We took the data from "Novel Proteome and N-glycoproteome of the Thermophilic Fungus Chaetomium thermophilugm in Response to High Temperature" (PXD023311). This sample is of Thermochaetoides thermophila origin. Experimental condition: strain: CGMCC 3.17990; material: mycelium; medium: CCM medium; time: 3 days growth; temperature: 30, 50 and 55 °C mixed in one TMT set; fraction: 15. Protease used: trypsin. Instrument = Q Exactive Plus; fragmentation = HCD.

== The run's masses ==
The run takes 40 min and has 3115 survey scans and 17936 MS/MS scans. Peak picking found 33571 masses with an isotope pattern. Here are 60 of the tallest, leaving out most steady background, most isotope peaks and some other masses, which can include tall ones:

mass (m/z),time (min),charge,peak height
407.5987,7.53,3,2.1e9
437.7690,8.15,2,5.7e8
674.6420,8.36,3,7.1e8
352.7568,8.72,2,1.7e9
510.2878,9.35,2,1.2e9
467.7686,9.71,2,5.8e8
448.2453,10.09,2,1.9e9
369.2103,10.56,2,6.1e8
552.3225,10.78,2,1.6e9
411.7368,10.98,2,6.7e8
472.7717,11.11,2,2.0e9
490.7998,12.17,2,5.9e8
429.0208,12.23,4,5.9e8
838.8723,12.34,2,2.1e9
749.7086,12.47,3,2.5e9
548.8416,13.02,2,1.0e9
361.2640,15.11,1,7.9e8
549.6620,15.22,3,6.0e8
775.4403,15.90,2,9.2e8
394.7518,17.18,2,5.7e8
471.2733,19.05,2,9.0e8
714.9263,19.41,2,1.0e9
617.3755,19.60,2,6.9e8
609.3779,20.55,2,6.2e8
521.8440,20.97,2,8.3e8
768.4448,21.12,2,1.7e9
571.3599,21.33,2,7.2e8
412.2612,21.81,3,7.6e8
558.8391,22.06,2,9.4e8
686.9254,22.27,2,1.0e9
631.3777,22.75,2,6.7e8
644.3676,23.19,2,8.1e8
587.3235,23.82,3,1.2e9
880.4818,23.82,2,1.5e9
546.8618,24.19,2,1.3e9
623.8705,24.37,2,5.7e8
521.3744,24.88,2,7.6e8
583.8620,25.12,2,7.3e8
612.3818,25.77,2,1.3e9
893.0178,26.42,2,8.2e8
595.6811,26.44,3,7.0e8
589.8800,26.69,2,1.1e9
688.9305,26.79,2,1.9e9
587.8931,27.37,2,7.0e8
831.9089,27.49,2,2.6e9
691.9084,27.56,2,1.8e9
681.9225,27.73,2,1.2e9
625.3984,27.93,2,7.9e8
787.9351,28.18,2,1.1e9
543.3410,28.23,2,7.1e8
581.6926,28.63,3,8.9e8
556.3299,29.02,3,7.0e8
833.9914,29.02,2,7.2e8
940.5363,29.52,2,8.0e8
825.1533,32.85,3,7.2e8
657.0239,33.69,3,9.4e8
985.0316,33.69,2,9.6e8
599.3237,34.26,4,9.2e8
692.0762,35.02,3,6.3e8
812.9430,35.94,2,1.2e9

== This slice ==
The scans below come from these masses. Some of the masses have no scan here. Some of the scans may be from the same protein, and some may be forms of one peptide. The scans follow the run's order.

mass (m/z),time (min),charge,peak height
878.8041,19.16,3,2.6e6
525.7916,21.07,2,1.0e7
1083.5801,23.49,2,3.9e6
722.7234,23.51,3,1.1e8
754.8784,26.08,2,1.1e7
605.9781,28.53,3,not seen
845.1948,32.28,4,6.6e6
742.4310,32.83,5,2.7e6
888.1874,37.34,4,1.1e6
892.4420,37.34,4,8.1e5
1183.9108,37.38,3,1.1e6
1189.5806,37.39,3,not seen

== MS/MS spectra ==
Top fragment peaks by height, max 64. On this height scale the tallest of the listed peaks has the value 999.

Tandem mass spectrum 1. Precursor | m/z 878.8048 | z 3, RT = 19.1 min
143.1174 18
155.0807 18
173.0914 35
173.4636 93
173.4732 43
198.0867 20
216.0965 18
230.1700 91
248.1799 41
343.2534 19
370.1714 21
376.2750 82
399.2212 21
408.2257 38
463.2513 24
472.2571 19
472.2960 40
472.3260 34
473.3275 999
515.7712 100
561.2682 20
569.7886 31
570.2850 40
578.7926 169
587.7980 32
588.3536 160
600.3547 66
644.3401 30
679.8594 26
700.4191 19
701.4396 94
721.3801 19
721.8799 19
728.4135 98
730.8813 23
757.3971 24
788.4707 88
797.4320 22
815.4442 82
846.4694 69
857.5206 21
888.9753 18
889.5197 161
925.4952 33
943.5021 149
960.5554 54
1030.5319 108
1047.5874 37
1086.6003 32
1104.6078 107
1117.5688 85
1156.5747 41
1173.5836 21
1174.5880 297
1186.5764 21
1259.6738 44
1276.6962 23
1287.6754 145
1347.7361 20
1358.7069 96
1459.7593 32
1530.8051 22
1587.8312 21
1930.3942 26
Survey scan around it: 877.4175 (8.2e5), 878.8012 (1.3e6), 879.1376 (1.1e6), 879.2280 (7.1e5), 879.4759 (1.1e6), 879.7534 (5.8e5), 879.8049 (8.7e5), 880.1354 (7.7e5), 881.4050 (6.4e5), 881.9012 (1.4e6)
Candidate: [TMT6plex]-LEQQSQSSGIATAGSATSIDPK[TMT6plex] - 99%
From: Pre-mRNA splicing factor prp1-like protein (CTHT_0051060, G0SDA3, Chaetomium thermophilum)
Identified fragments:
ion	m/z
internal AT-H2O	155.0807
internal AT	173.0914
internal QS-H2O	198.0867
internal QS	216.0965
whole tag	230.1700
b1	343.2534
y1	376.2750
b2	472.2960
y2	473.3275
y3	588.3536
b3	600.3547
a4	700.4191
y4	701.4396
b4	728.4135
y5	788.4707
b5-H2O	797.4320
b5	815.4442
y6	889.5197
b6-H2O	925.4952
b6	943.5021
y7	960.5554
b7	1030.5319
y8	1047.5874
y9-H2O	1086.6003
y9	1104.6078
b8	1117.5688
b9-H2O	1156.5747
b9	1174.5880
y11-NH3	1259.6738
y11	1276.6962
b10	1287.6754
y12	1347.7361
b11	1358.7069
b12	1459.7593
b13	1530.8051

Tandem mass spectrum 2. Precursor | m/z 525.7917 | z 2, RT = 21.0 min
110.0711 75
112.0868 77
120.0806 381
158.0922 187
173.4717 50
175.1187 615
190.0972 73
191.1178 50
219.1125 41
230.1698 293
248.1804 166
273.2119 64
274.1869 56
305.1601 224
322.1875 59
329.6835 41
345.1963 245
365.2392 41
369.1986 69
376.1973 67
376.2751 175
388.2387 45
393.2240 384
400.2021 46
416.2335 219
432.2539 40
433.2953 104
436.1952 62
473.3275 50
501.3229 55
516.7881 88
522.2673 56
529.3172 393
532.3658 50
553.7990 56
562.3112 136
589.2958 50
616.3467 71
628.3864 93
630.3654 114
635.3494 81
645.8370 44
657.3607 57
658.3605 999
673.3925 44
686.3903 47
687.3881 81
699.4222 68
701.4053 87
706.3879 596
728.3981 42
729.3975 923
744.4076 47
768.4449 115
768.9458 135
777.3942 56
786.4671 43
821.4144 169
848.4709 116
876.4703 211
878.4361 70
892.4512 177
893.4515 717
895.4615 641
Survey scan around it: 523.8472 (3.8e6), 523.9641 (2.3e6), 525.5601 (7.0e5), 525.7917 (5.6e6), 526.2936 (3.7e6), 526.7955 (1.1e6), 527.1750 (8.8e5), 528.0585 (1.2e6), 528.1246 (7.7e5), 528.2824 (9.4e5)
Candidate: [TMT6plex]-DALEAFR - 99%
From: Pantothenate kinase-like protein (CTHT_0014340, G0S1P5, Chaetomium thermophilum)
Identified fragments:
ion	m/z
imm(R-NH3)	112.0868
imm(F)	120.0806
y1-NH3	158.0922
y1	175.1187
internal AF-CO	191.1178
internal AF	219.1125
whole tag	230.1698
y2-NH3	305.1601
y2	322.1875
b1	345.1963
y3-NH3	376.1973
a2	388.2387
y3	393.2240
b2	416.2335
a3	501.3229
precursor-H2O++	516.7881
y4	522.2673
b3	529.3172
a4	630.3654
y5	635.3494
b4	658.3605
a5	701.4053
y6	706.3879
b5	729.3975
a6	848.4709
b6	876.4703

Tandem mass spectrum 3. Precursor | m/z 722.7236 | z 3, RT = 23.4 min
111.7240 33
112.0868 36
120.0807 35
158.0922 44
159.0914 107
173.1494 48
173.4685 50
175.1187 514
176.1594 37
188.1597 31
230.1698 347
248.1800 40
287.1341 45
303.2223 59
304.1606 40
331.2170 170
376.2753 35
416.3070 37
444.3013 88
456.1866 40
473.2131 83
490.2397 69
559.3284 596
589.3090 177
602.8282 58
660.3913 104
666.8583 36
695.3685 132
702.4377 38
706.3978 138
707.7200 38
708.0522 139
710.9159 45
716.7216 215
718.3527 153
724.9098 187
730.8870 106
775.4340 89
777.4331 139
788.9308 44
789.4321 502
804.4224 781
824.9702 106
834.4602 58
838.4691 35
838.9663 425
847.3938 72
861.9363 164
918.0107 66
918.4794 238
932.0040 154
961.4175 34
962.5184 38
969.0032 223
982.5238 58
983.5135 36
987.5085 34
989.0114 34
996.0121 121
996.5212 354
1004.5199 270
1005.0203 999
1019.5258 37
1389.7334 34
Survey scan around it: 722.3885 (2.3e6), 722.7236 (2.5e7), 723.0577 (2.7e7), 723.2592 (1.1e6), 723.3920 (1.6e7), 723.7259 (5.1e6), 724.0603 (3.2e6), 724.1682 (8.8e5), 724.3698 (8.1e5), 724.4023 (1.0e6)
Candidate: [TMT6plex]-TIDFAGQK[TMT6plex]EEVWER - 99%
From: Ketol-acid reductoisomerase, mitochondrial (CTHT_0051680, G0SDG3, Chaetomium thermophilum)
Identified fragments:
ion	m/z
imm(R-NH3)	112.0868
imm(F)	120.0807
y1-NH3	158.0922
imm(W)	159.0914
y1	175.1187
whole tag	230.1698
y2-NH3	287.1341
a1	303.2223
y2	304.1606
b1	331.2170
a2	416.3070
b2	444.3013
y3-NH3	473.2131
y3	490.2397
b3	559.3284
y4	589.3090
y7++	602.8282
b8++	660.3913
y8++	666.8583
y9++	695.3685
b4	706.3978
precursor-H2O+++	716.7216
y5	718.3527
b9++	724.9098
y10++	730.8870
b5	777.4331
b10++	789.4321
y11++	804.4224
b6	834.4602
b11++	838.9663
y6	847.3938
y12++	861.9363
y13++	918.4794
b12++	932.0040
b7	962.5184
b13++	996.5212
y9	1389.7334

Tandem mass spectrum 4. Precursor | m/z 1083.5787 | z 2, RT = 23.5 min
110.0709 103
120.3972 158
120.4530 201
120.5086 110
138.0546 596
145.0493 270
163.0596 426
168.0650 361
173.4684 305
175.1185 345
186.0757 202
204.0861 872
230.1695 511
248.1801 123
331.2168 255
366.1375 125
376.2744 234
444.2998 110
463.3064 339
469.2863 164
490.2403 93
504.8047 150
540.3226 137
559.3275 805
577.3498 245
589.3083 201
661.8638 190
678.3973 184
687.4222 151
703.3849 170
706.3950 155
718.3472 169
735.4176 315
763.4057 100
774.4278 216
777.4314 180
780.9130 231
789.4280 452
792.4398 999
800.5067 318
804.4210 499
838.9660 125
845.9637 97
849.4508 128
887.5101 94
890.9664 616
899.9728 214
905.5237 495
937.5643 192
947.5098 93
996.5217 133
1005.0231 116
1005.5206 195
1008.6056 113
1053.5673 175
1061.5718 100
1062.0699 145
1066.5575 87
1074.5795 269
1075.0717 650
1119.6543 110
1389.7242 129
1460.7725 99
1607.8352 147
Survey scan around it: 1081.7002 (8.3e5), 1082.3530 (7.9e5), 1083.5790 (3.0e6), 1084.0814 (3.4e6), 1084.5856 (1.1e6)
The same neutral mass as scan 3, in a different charge state and at about the same time. Recurring here: scan 3's b11++, b13++, y1, y3, y4, y5, y9 and y11++.
Candidate: [TMT6plex]-TIDFAGQK[TMT6plex]EEVWER - 99%
From: Ketol-acid reductoisomerase, mitochondrial (CTHT_0051680, G0SDG3, Chaetomium thermophilum)
Identified fragments:
ion	m/z
y1	175.1185
whole tag	230.1695
b1	331.2168
b2	444.2998
y3	490.2403
b3	559.3275
y4	589.3083
a4	678.3973
b4	706.3950
y5	718.3472
b5	777.4314
b10-NH3++	780.9130
b10++	789.4280
y11++	804.4210
b11++	838.9660
b13++	996.5217
precursor-H2O++	1074.5795
precursor-NH3++	1075.0717
y9	1389.7242
y10	1460.7725
y11	1607.8352

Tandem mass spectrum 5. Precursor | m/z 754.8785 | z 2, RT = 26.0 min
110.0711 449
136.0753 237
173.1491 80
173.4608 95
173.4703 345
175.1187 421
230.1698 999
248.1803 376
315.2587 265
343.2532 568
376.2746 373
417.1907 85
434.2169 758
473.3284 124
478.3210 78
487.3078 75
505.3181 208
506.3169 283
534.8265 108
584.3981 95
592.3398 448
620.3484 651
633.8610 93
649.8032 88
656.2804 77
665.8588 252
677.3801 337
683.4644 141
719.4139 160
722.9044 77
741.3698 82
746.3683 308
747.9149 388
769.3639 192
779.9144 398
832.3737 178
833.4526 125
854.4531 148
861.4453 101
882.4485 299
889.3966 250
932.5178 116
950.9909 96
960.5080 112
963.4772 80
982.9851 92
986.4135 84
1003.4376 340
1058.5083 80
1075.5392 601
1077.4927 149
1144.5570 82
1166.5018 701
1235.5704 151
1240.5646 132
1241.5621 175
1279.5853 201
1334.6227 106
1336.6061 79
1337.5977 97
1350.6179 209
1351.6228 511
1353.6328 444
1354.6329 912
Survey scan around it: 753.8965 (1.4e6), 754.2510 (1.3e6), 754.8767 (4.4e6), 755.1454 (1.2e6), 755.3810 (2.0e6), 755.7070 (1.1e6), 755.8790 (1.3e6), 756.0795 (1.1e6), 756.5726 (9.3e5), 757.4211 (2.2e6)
Candidate: [TMT6plex]-LYNGPWDC[Carbamidomethyl]VR - 99%
From: Carrier protein (Ymc1)-like protein (CTHT_0016270, G0S278, Chaetomium thermophilum)
Identified fragments:
ion	m/z
imm(Y)	136.0753
y1	175.1187
whole tag	230.1698
a1	315.2587
b1	343.2532
y3-NH3	417.1907
y3	434.2169
a2	478.3210
b2	506.3169
b4	677.3801
precursor-NH3++	746.3683
y6	832.3737
y7	889.3966
a6	932.5178
b6	960.5080
y8-NH3	986.4135
y8	1003.4376
b7-NH3	1058.5083
b7	1075.5392
y9	1166.5018
b8	1235.5704

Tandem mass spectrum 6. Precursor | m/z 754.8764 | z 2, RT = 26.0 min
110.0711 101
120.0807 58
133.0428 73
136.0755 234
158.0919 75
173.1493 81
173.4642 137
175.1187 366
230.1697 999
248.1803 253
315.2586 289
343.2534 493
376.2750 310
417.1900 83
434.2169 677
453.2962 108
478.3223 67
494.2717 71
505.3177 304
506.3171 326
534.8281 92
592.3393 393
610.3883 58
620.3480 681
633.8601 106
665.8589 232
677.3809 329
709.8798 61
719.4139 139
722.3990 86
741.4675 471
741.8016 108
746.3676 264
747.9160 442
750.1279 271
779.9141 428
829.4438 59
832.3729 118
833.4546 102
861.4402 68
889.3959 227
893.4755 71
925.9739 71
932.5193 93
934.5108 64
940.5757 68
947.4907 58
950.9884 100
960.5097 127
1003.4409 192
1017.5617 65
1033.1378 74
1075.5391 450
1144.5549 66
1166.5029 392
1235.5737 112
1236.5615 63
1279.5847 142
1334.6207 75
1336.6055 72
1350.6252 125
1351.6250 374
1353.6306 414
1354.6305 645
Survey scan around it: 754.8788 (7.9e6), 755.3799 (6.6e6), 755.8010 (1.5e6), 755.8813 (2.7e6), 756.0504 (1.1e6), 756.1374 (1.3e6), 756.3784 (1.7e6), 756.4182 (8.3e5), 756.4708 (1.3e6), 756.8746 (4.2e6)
The same precursor as scan 5 and at about the same time. Recurring here: scan 5's b7, b8, y1, y3, y6, y7, y8 and y9.
Candidate: [TMT6plex]-LYNGPWDC[Carbamidomethyl]VR - 99%
From: Carrier protein (Ymc1)-like protein (CTHT_0016270, G0S278, Chaetomium thermophilum)
Identified fragments:
ion	m/z
imm(C(cam))	133.0428
imm(Y)	136.0755
y1-NH3	158.0919
y1	175.1187
whole tag	230.1697
a1	315.2586
b1	343.2534
y3-NH3	417.1900
y3	434.2169
a2	478.3223
b2	506.3171
b4	677.3809
precursor-NH3++	746.3676
y6	832.3729
y7	889.3959
a6	932.5193
b6	960.5097
y8	1003.4409
b7	1075.5391
y9	1166.5029
b8	1235.5737

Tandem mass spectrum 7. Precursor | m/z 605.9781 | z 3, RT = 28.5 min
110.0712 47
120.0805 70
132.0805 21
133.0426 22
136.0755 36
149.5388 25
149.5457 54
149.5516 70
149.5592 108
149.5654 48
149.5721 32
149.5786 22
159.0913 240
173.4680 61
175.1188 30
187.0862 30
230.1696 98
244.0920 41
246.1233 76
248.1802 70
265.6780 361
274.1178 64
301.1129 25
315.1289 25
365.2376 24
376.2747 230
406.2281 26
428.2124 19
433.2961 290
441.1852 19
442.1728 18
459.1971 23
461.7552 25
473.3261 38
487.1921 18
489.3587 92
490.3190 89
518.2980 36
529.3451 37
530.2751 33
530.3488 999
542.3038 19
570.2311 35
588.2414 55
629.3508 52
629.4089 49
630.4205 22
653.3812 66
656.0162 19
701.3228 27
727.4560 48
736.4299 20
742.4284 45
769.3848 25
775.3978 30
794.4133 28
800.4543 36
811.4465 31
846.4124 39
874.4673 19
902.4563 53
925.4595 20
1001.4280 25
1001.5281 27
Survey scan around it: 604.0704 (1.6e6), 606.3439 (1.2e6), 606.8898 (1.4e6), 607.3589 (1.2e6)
Candidate: SWQDAIQDGWVPGK[TMT6plex] - 99%
From: Ketol-acid reductoisomerase, mitochondrial (CTHT_0051680, G0SDG3, Chaetomium thermophilum)
Identified fragments:
ion	m/z
imm(W)	159.0913
whole tag	230.1696
internal QD	244.0920
a2	246.1233
y3++	265.6780
b2	274.1178
internal QDG	301.1129
internal QDA	315.1289
y1	376.2747
internal QDAI	428.2124
y2	433.2961
internal QDGW	487.1921
y3	530.3488
b5-H2O	570.2311
b5	588.2414
b6	701.3228
b9	1001.4280

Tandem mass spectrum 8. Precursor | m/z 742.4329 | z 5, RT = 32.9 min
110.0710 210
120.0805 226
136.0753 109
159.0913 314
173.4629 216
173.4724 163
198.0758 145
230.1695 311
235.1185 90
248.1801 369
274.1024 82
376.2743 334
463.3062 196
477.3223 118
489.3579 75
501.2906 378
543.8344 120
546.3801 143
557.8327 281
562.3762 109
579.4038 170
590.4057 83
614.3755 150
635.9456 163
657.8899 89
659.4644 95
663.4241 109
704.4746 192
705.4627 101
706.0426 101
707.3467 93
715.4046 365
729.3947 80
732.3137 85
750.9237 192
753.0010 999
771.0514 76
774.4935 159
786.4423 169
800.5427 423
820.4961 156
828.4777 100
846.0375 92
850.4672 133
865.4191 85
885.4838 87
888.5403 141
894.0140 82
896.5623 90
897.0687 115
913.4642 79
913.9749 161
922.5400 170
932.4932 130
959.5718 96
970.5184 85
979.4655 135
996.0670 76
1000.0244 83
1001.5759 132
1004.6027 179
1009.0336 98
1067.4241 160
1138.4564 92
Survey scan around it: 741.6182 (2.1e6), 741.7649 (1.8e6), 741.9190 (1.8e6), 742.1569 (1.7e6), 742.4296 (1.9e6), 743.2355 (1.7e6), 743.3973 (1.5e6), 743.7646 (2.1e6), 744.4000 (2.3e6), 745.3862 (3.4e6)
Candidate: [TMT6plex]-RGTIVMNLLSDAAQSETWPHIK[TMT6plex]PLITK[TMT6plex] with an M+1 precursor - 99%
From: Ketol-acid reductoisomerase, mitochondrial (CTHT_0051680, G0SDG3, Chaetomium thermophilum)
Identified fragments:
ion	m/z
imm(H)	110.0710
imm(W)	159.0913
whole tag	230.1695
internal PH	235.1185
internal SDA	274.1024
y1	376.2743
y2	477.3223
b7++	501.2906
b8++	557.8327
y6++	579.4038
y3	590.4057
b9++	614.3755
y7++	635.9456
b10++	657.8899
y8++	704.4746
internal PHIK[TMT6plex]	705.4627
b11++	715.4046
b12++	750.9237
y9++	753.0010
b13++	786.4423
y5	800.5427
y10++	846.0375
b14++	850.4672
y11++	896.5623
y11++ 13C	897.0687
b17-H2O++	1000.0244
b7	1001.5759
y13++	1004.6027
b17++	1009.0336

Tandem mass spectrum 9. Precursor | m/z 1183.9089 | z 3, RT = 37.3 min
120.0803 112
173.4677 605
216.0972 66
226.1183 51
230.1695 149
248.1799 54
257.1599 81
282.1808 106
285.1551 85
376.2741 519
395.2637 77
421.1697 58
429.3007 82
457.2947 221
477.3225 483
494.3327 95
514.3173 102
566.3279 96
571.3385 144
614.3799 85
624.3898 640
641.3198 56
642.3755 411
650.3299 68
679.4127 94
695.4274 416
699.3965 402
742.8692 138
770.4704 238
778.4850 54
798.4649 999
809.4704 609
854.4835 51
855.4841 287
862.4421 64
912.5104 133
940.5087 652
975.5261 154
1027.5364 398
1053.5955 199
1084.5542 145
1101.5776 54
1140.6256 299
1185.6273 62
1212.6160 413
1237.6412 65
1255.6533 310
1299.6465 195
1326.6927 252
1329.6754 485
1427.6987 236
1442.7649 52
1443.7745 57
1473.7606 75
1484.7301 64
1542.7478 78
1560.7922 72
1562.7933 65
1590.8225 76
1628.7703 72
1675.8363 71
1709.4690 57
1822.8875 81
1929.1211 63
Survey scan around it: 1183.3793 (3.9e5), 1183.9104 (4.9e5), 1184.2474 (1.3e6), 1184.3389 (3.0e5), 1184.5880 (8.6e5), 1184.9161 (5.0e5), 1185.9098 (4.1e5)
Candidate: [TMT6plex]-GGLGGAGVGGDGQSQGGSVFDSFADSLMNAFTK[TMT6plex] - 99%
From: Sorting nexin-4 (CTHT_0073420, G0SHU6, Chaetomium thermophilum)
Identified fragments:
ion	m/z
imm(F)	120.0803
internal QS	216.0972
whole tag	230.1695
internal GLGG	285.1551
y1	376.2741
internal DSFA	421.1697
a3	429.3007
b3	457.2947
y2	477.3225
b4	514.3173
b5	571.3385
a6	614.3799
y3	624.3898
b6	642.3755
y4	695.4274
b7	699.3965
a8	770.4704
b8	798.4649
y5	809.4704
b9	855.4841
b10	912.5104
y6	940.5087
b11	1027.5364
y7	1053.5955
b12	1084.5542
y8	1140.6256
b13	1212.6160
y9-H2O	1237.6412
y9	1255.6533
b14	1299.6465
y10	1326.6927
b15	1427.6987
y11	1473.7606
b16	1484.7301
y12	1560.7922
b18	1628.7703
y14	1822.8875

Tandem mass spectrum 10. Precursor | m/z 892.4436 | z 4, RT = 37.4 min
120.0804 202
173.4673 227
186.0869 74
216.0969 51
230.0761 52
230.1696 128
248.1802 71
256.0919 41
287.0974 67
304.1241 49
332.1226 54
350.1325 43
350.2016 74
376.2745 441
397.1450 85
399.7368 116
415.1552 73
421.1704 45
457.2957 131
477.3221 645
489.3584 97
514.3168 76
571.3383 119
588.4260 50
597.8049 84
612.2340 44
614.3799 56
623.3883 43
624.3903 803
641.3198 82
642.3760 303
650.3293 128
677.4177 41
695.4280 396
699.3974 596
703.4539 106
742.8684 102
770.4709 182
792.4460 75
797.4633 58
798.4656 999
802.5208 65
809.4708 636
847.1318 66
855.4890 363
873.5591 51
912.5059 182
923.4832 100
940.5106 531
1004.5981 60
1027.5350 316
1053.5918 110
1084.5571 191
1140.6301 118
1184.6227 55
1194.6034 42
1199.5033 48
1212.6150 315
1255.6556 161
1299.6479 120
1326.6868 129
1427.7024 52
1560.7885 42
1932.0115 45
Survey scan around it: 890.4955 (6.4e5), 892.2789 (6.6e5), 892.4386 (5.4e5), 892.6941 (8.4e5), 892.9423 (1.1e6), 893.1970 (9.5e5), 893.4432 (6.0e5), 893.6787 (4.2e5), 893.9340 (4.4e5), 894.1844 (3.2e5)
Candidate: [TMT6plex]-GGLGGAGVGGDGQSQGGSVFDSFADSLM[Oxidation]NAFTK[TMT6plex] with an M+1 precursor - 90%
From: Sorting nexin-4 (CTHT_0073420, G0SHU6, Chaetomium thermophilum)
Identified fragments:
ion	m/z
imm(F)	120.0804
internal GQ	186.0869
internal QS	216.0969
internal GGD	230.0761
whole tag	230.1696
internal GGDG	287.0974
internal FDS-H2O	332.1226
internal FDS	350.1325
y1	376.2745
internal DSFA	421.1704
b3	457.2957
y2	477.3221
b4	514.3168
b5	571.3383
a6	614.3799
y3	624.3903
b6	642.3760
y4-H2O	677.4177
y4	695.4280
b7	699.3974
a8	770.4709
y5-NH3	792.4460
b8	798.4656
y5	809.4708
b9	855.4890
b10	912.5059
b11	1027.5350
b12	1084.5571
a13	1184.6227
b13-H2O	1194.6034
b13	1212.6150
b14	1299.6479
b15	1427.7024

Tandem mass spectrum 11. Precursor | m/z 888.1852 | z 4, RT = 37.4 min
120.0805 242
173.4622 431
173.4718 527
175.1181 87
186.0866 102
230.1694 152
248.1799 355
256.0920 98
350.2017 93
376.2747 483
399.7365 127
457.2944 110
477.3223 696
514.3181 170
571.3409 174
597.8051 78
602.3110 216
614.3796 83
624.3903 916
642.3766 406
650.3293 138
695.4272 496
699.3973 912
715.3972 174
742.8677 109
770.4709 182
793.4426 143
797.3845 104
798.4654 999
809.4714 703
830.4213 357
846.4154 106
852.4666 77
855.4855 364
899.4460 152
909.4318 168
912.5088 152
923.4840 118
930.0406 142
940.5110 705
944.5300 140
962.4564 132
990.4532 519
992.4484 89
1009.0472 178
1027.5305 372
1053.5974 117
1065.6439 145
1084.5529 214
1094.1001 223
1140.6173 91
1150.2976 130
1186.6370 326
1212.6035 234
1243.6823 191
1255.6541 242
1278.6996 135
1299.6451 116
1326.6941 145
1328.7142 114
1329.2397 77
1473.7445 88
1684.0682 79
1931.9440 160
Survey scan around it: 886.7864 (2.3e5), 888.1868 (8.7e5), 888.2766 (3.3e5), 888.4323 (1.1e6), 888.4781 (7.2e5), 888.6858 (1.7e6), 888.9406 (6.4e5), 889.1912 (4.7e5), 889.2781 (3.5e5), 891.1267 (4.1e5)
The same neutral mass as scan 9, at another charge and at about the same time. Shared peaks include scan 9's y4, y5, y6, y7, y8, y9, y10 and y11.
Candidate: [TMT6plex]-GGLGGAGVGGDGQSQGGSVFDSFADSLMNAFTK[TMT6plex] - 99%
From: Sorting nexin-4 (CTHT_0073420, G0SHU6, Chaetomium thermophilum)
Identified fragments:
ion	m/z
imm(F)	120.0805
internal GQ	186.0866
whole tag	230.1694
y1	376.2747
b3	457.2944
y2	477.3223
b4	514.3181
b5	571.3409
a6	614.3796
y3	624.3903
b6	642.3766
y4	695.4272
b7	699.3973
a8	770.4709
b8	798.4654
y5	809.4714
b9	855.4855
b10	912.5088
y6-NH3	923.4840
y6	940.5110
b11	1027.5305
y7	1053.5974
b12	1084.5529
y8	1140.6173
b13	1212.6035
y9	1255.6541
b14	1299.6451
y10	1326.6941
y11	1473.7445

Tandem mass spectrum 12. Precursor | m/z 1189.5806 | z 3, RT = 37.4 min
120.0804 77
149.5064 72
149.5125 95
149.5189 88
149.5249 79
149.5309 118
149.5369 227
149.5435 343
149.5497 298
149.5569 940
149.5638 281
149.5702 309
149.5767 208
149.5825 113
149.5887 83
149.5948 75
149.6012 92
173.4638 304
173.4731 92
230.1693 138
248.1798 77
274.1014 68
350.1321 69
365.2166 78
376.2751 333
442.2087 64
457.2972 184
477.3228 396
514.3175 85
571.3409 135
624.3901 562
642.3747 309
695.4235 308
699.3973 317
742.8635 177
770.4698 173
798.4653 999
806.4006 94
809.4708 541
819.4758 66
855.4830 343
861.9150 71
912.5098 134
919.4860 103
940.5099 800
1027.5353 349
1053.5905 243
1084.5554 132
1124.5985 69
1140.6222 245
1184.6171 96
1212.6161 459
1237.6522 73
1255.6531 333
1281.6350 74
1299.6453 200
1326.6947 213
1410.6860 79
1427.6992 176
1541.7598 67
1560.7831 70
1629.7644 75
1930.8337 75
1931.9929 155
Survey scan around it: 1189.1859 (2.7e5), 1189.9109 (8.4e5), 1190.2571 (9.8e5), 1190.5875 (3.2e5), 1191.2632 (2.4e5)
Candidate: [TMT6plex]-GGLGGAGVGGDGQSQGGSVFDSFADSLM[Oxidation]NAFTK[TMT6plex] with an M+1 precursor - 98%
From: Sorting nexin-4 (CTHT_0073420, G0SHU6, Chaetomium thermophilum)
Identified fragments:
ion	m/z
imm(F)	120.0804
whole tag	230.1693
internal ADS	274.1014
internal FDS	350.1321
y1	376.2751
b3	457.2972
y2	477.3228
b4	514.3175
b5	571.3409
y3	624.3901
b6	642.3747
y4	695.4235
b7	699.3973
a8	770.4698
b8	798.4653
y5	809.4708
b9	855.4830
b10	912.5098
b11	1027.5353
b12	1084.5554
a13	1184.6171
b13	1212.6161
b14-H2O	1281.6350
b14	1299.6453
b15-NH3	1410.6860
b15	1427.6992
b17	1541.7598

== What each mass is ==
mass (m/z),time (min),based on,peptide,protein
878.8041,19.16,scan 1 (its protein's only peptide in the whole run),[TMT6plex]-LEQQSQSSGIATAGSATSIDPK[TMT6plex],Pre-mRNA splicing factor prp1-like protein (G0SDA3) (rests on one peptide)
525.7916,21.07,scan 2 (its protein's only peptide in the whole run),[TMT6plex]-DALEAFR,Pantothenate kinase-like protein (G0S1P5) (rests on one peptide)
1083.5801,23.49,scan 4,[TMT6plex]-TIDFAGQK[TMT6plex]EEVWER,"Ketol-acid reductoisomerase, mitochondrial (G0SDG3)"
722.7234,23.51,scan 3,[TMT6plex]-TIDFAGQK[TMT6plex]EEVWER,"Ketol-acid reductoisomerase, mitochondrial (G0SDG3)"
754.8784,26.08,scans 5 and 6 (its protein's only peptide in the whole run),[TMT6plex]-LYNGPWDC[Carbamidomethyl]VR,Carrier protein (Ymc1)-like protein (G0S278) (rests on one peptide)
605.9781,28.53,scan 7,SWQDAIQDGWVPGK[TMT6plex],"Ketol-acid reductoisomerase, mitochondrial (G0SDG3)"
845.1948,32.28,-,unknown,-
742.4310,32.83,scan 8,[TMT6plex]-RGTIVMNLLSDAAQSETWPHIK[TMT6plex]PLITK[TMT6plex] with an M+1 precursor,"Ketol-acid reductoisomerase, mitochondrial (G0SDG3)"
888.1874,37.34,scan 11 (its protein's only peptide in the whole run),[TMT6plex]-GGLGGAGVGGDGQSQGGSVFDSFADSLMNAFTK[TMT6plex],Sorting nexin-4 (G0SHU6) (rests on one peptide)
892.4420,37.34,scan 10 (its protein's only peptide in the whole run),[TMT6plex]-GGLGGAGVGGDGQSQGGSVFDSFADSLM[Oxidation]NAFTK[TMT6plex] with an M+1 precursor,Sorting nexin-4 (G0SHU6) (rests on one peptide)
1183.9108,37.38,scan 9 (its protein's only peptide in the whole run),[TMT6plex]-GGLGGAGVGGDGQSQGGSVFDSFADSLMNAFTK[TMT6plex],Sorting nexin-4 (G0SHU6) (rests on one peptide)
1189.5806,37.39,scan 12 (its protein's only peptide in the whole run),[TMT6plex]-GGLGGAGVGGDGQSQGGSVFDSFADSLM[Oxidation]NAFTK[TMT6plex] with an M+1 precursor,Sorting nexin-4 (G0SHU6) (rests on one peptide)

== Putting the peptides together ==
- Scans 3, 4, 7 and 8: 3 peptides of Ketol-acid reductoisomerase, mitochondrial (CTHT_0051680, G0SDG3, Chaetomium thermophilum). These scans cover residues 59-72, 122-135 and 146-172 of its 405 residues.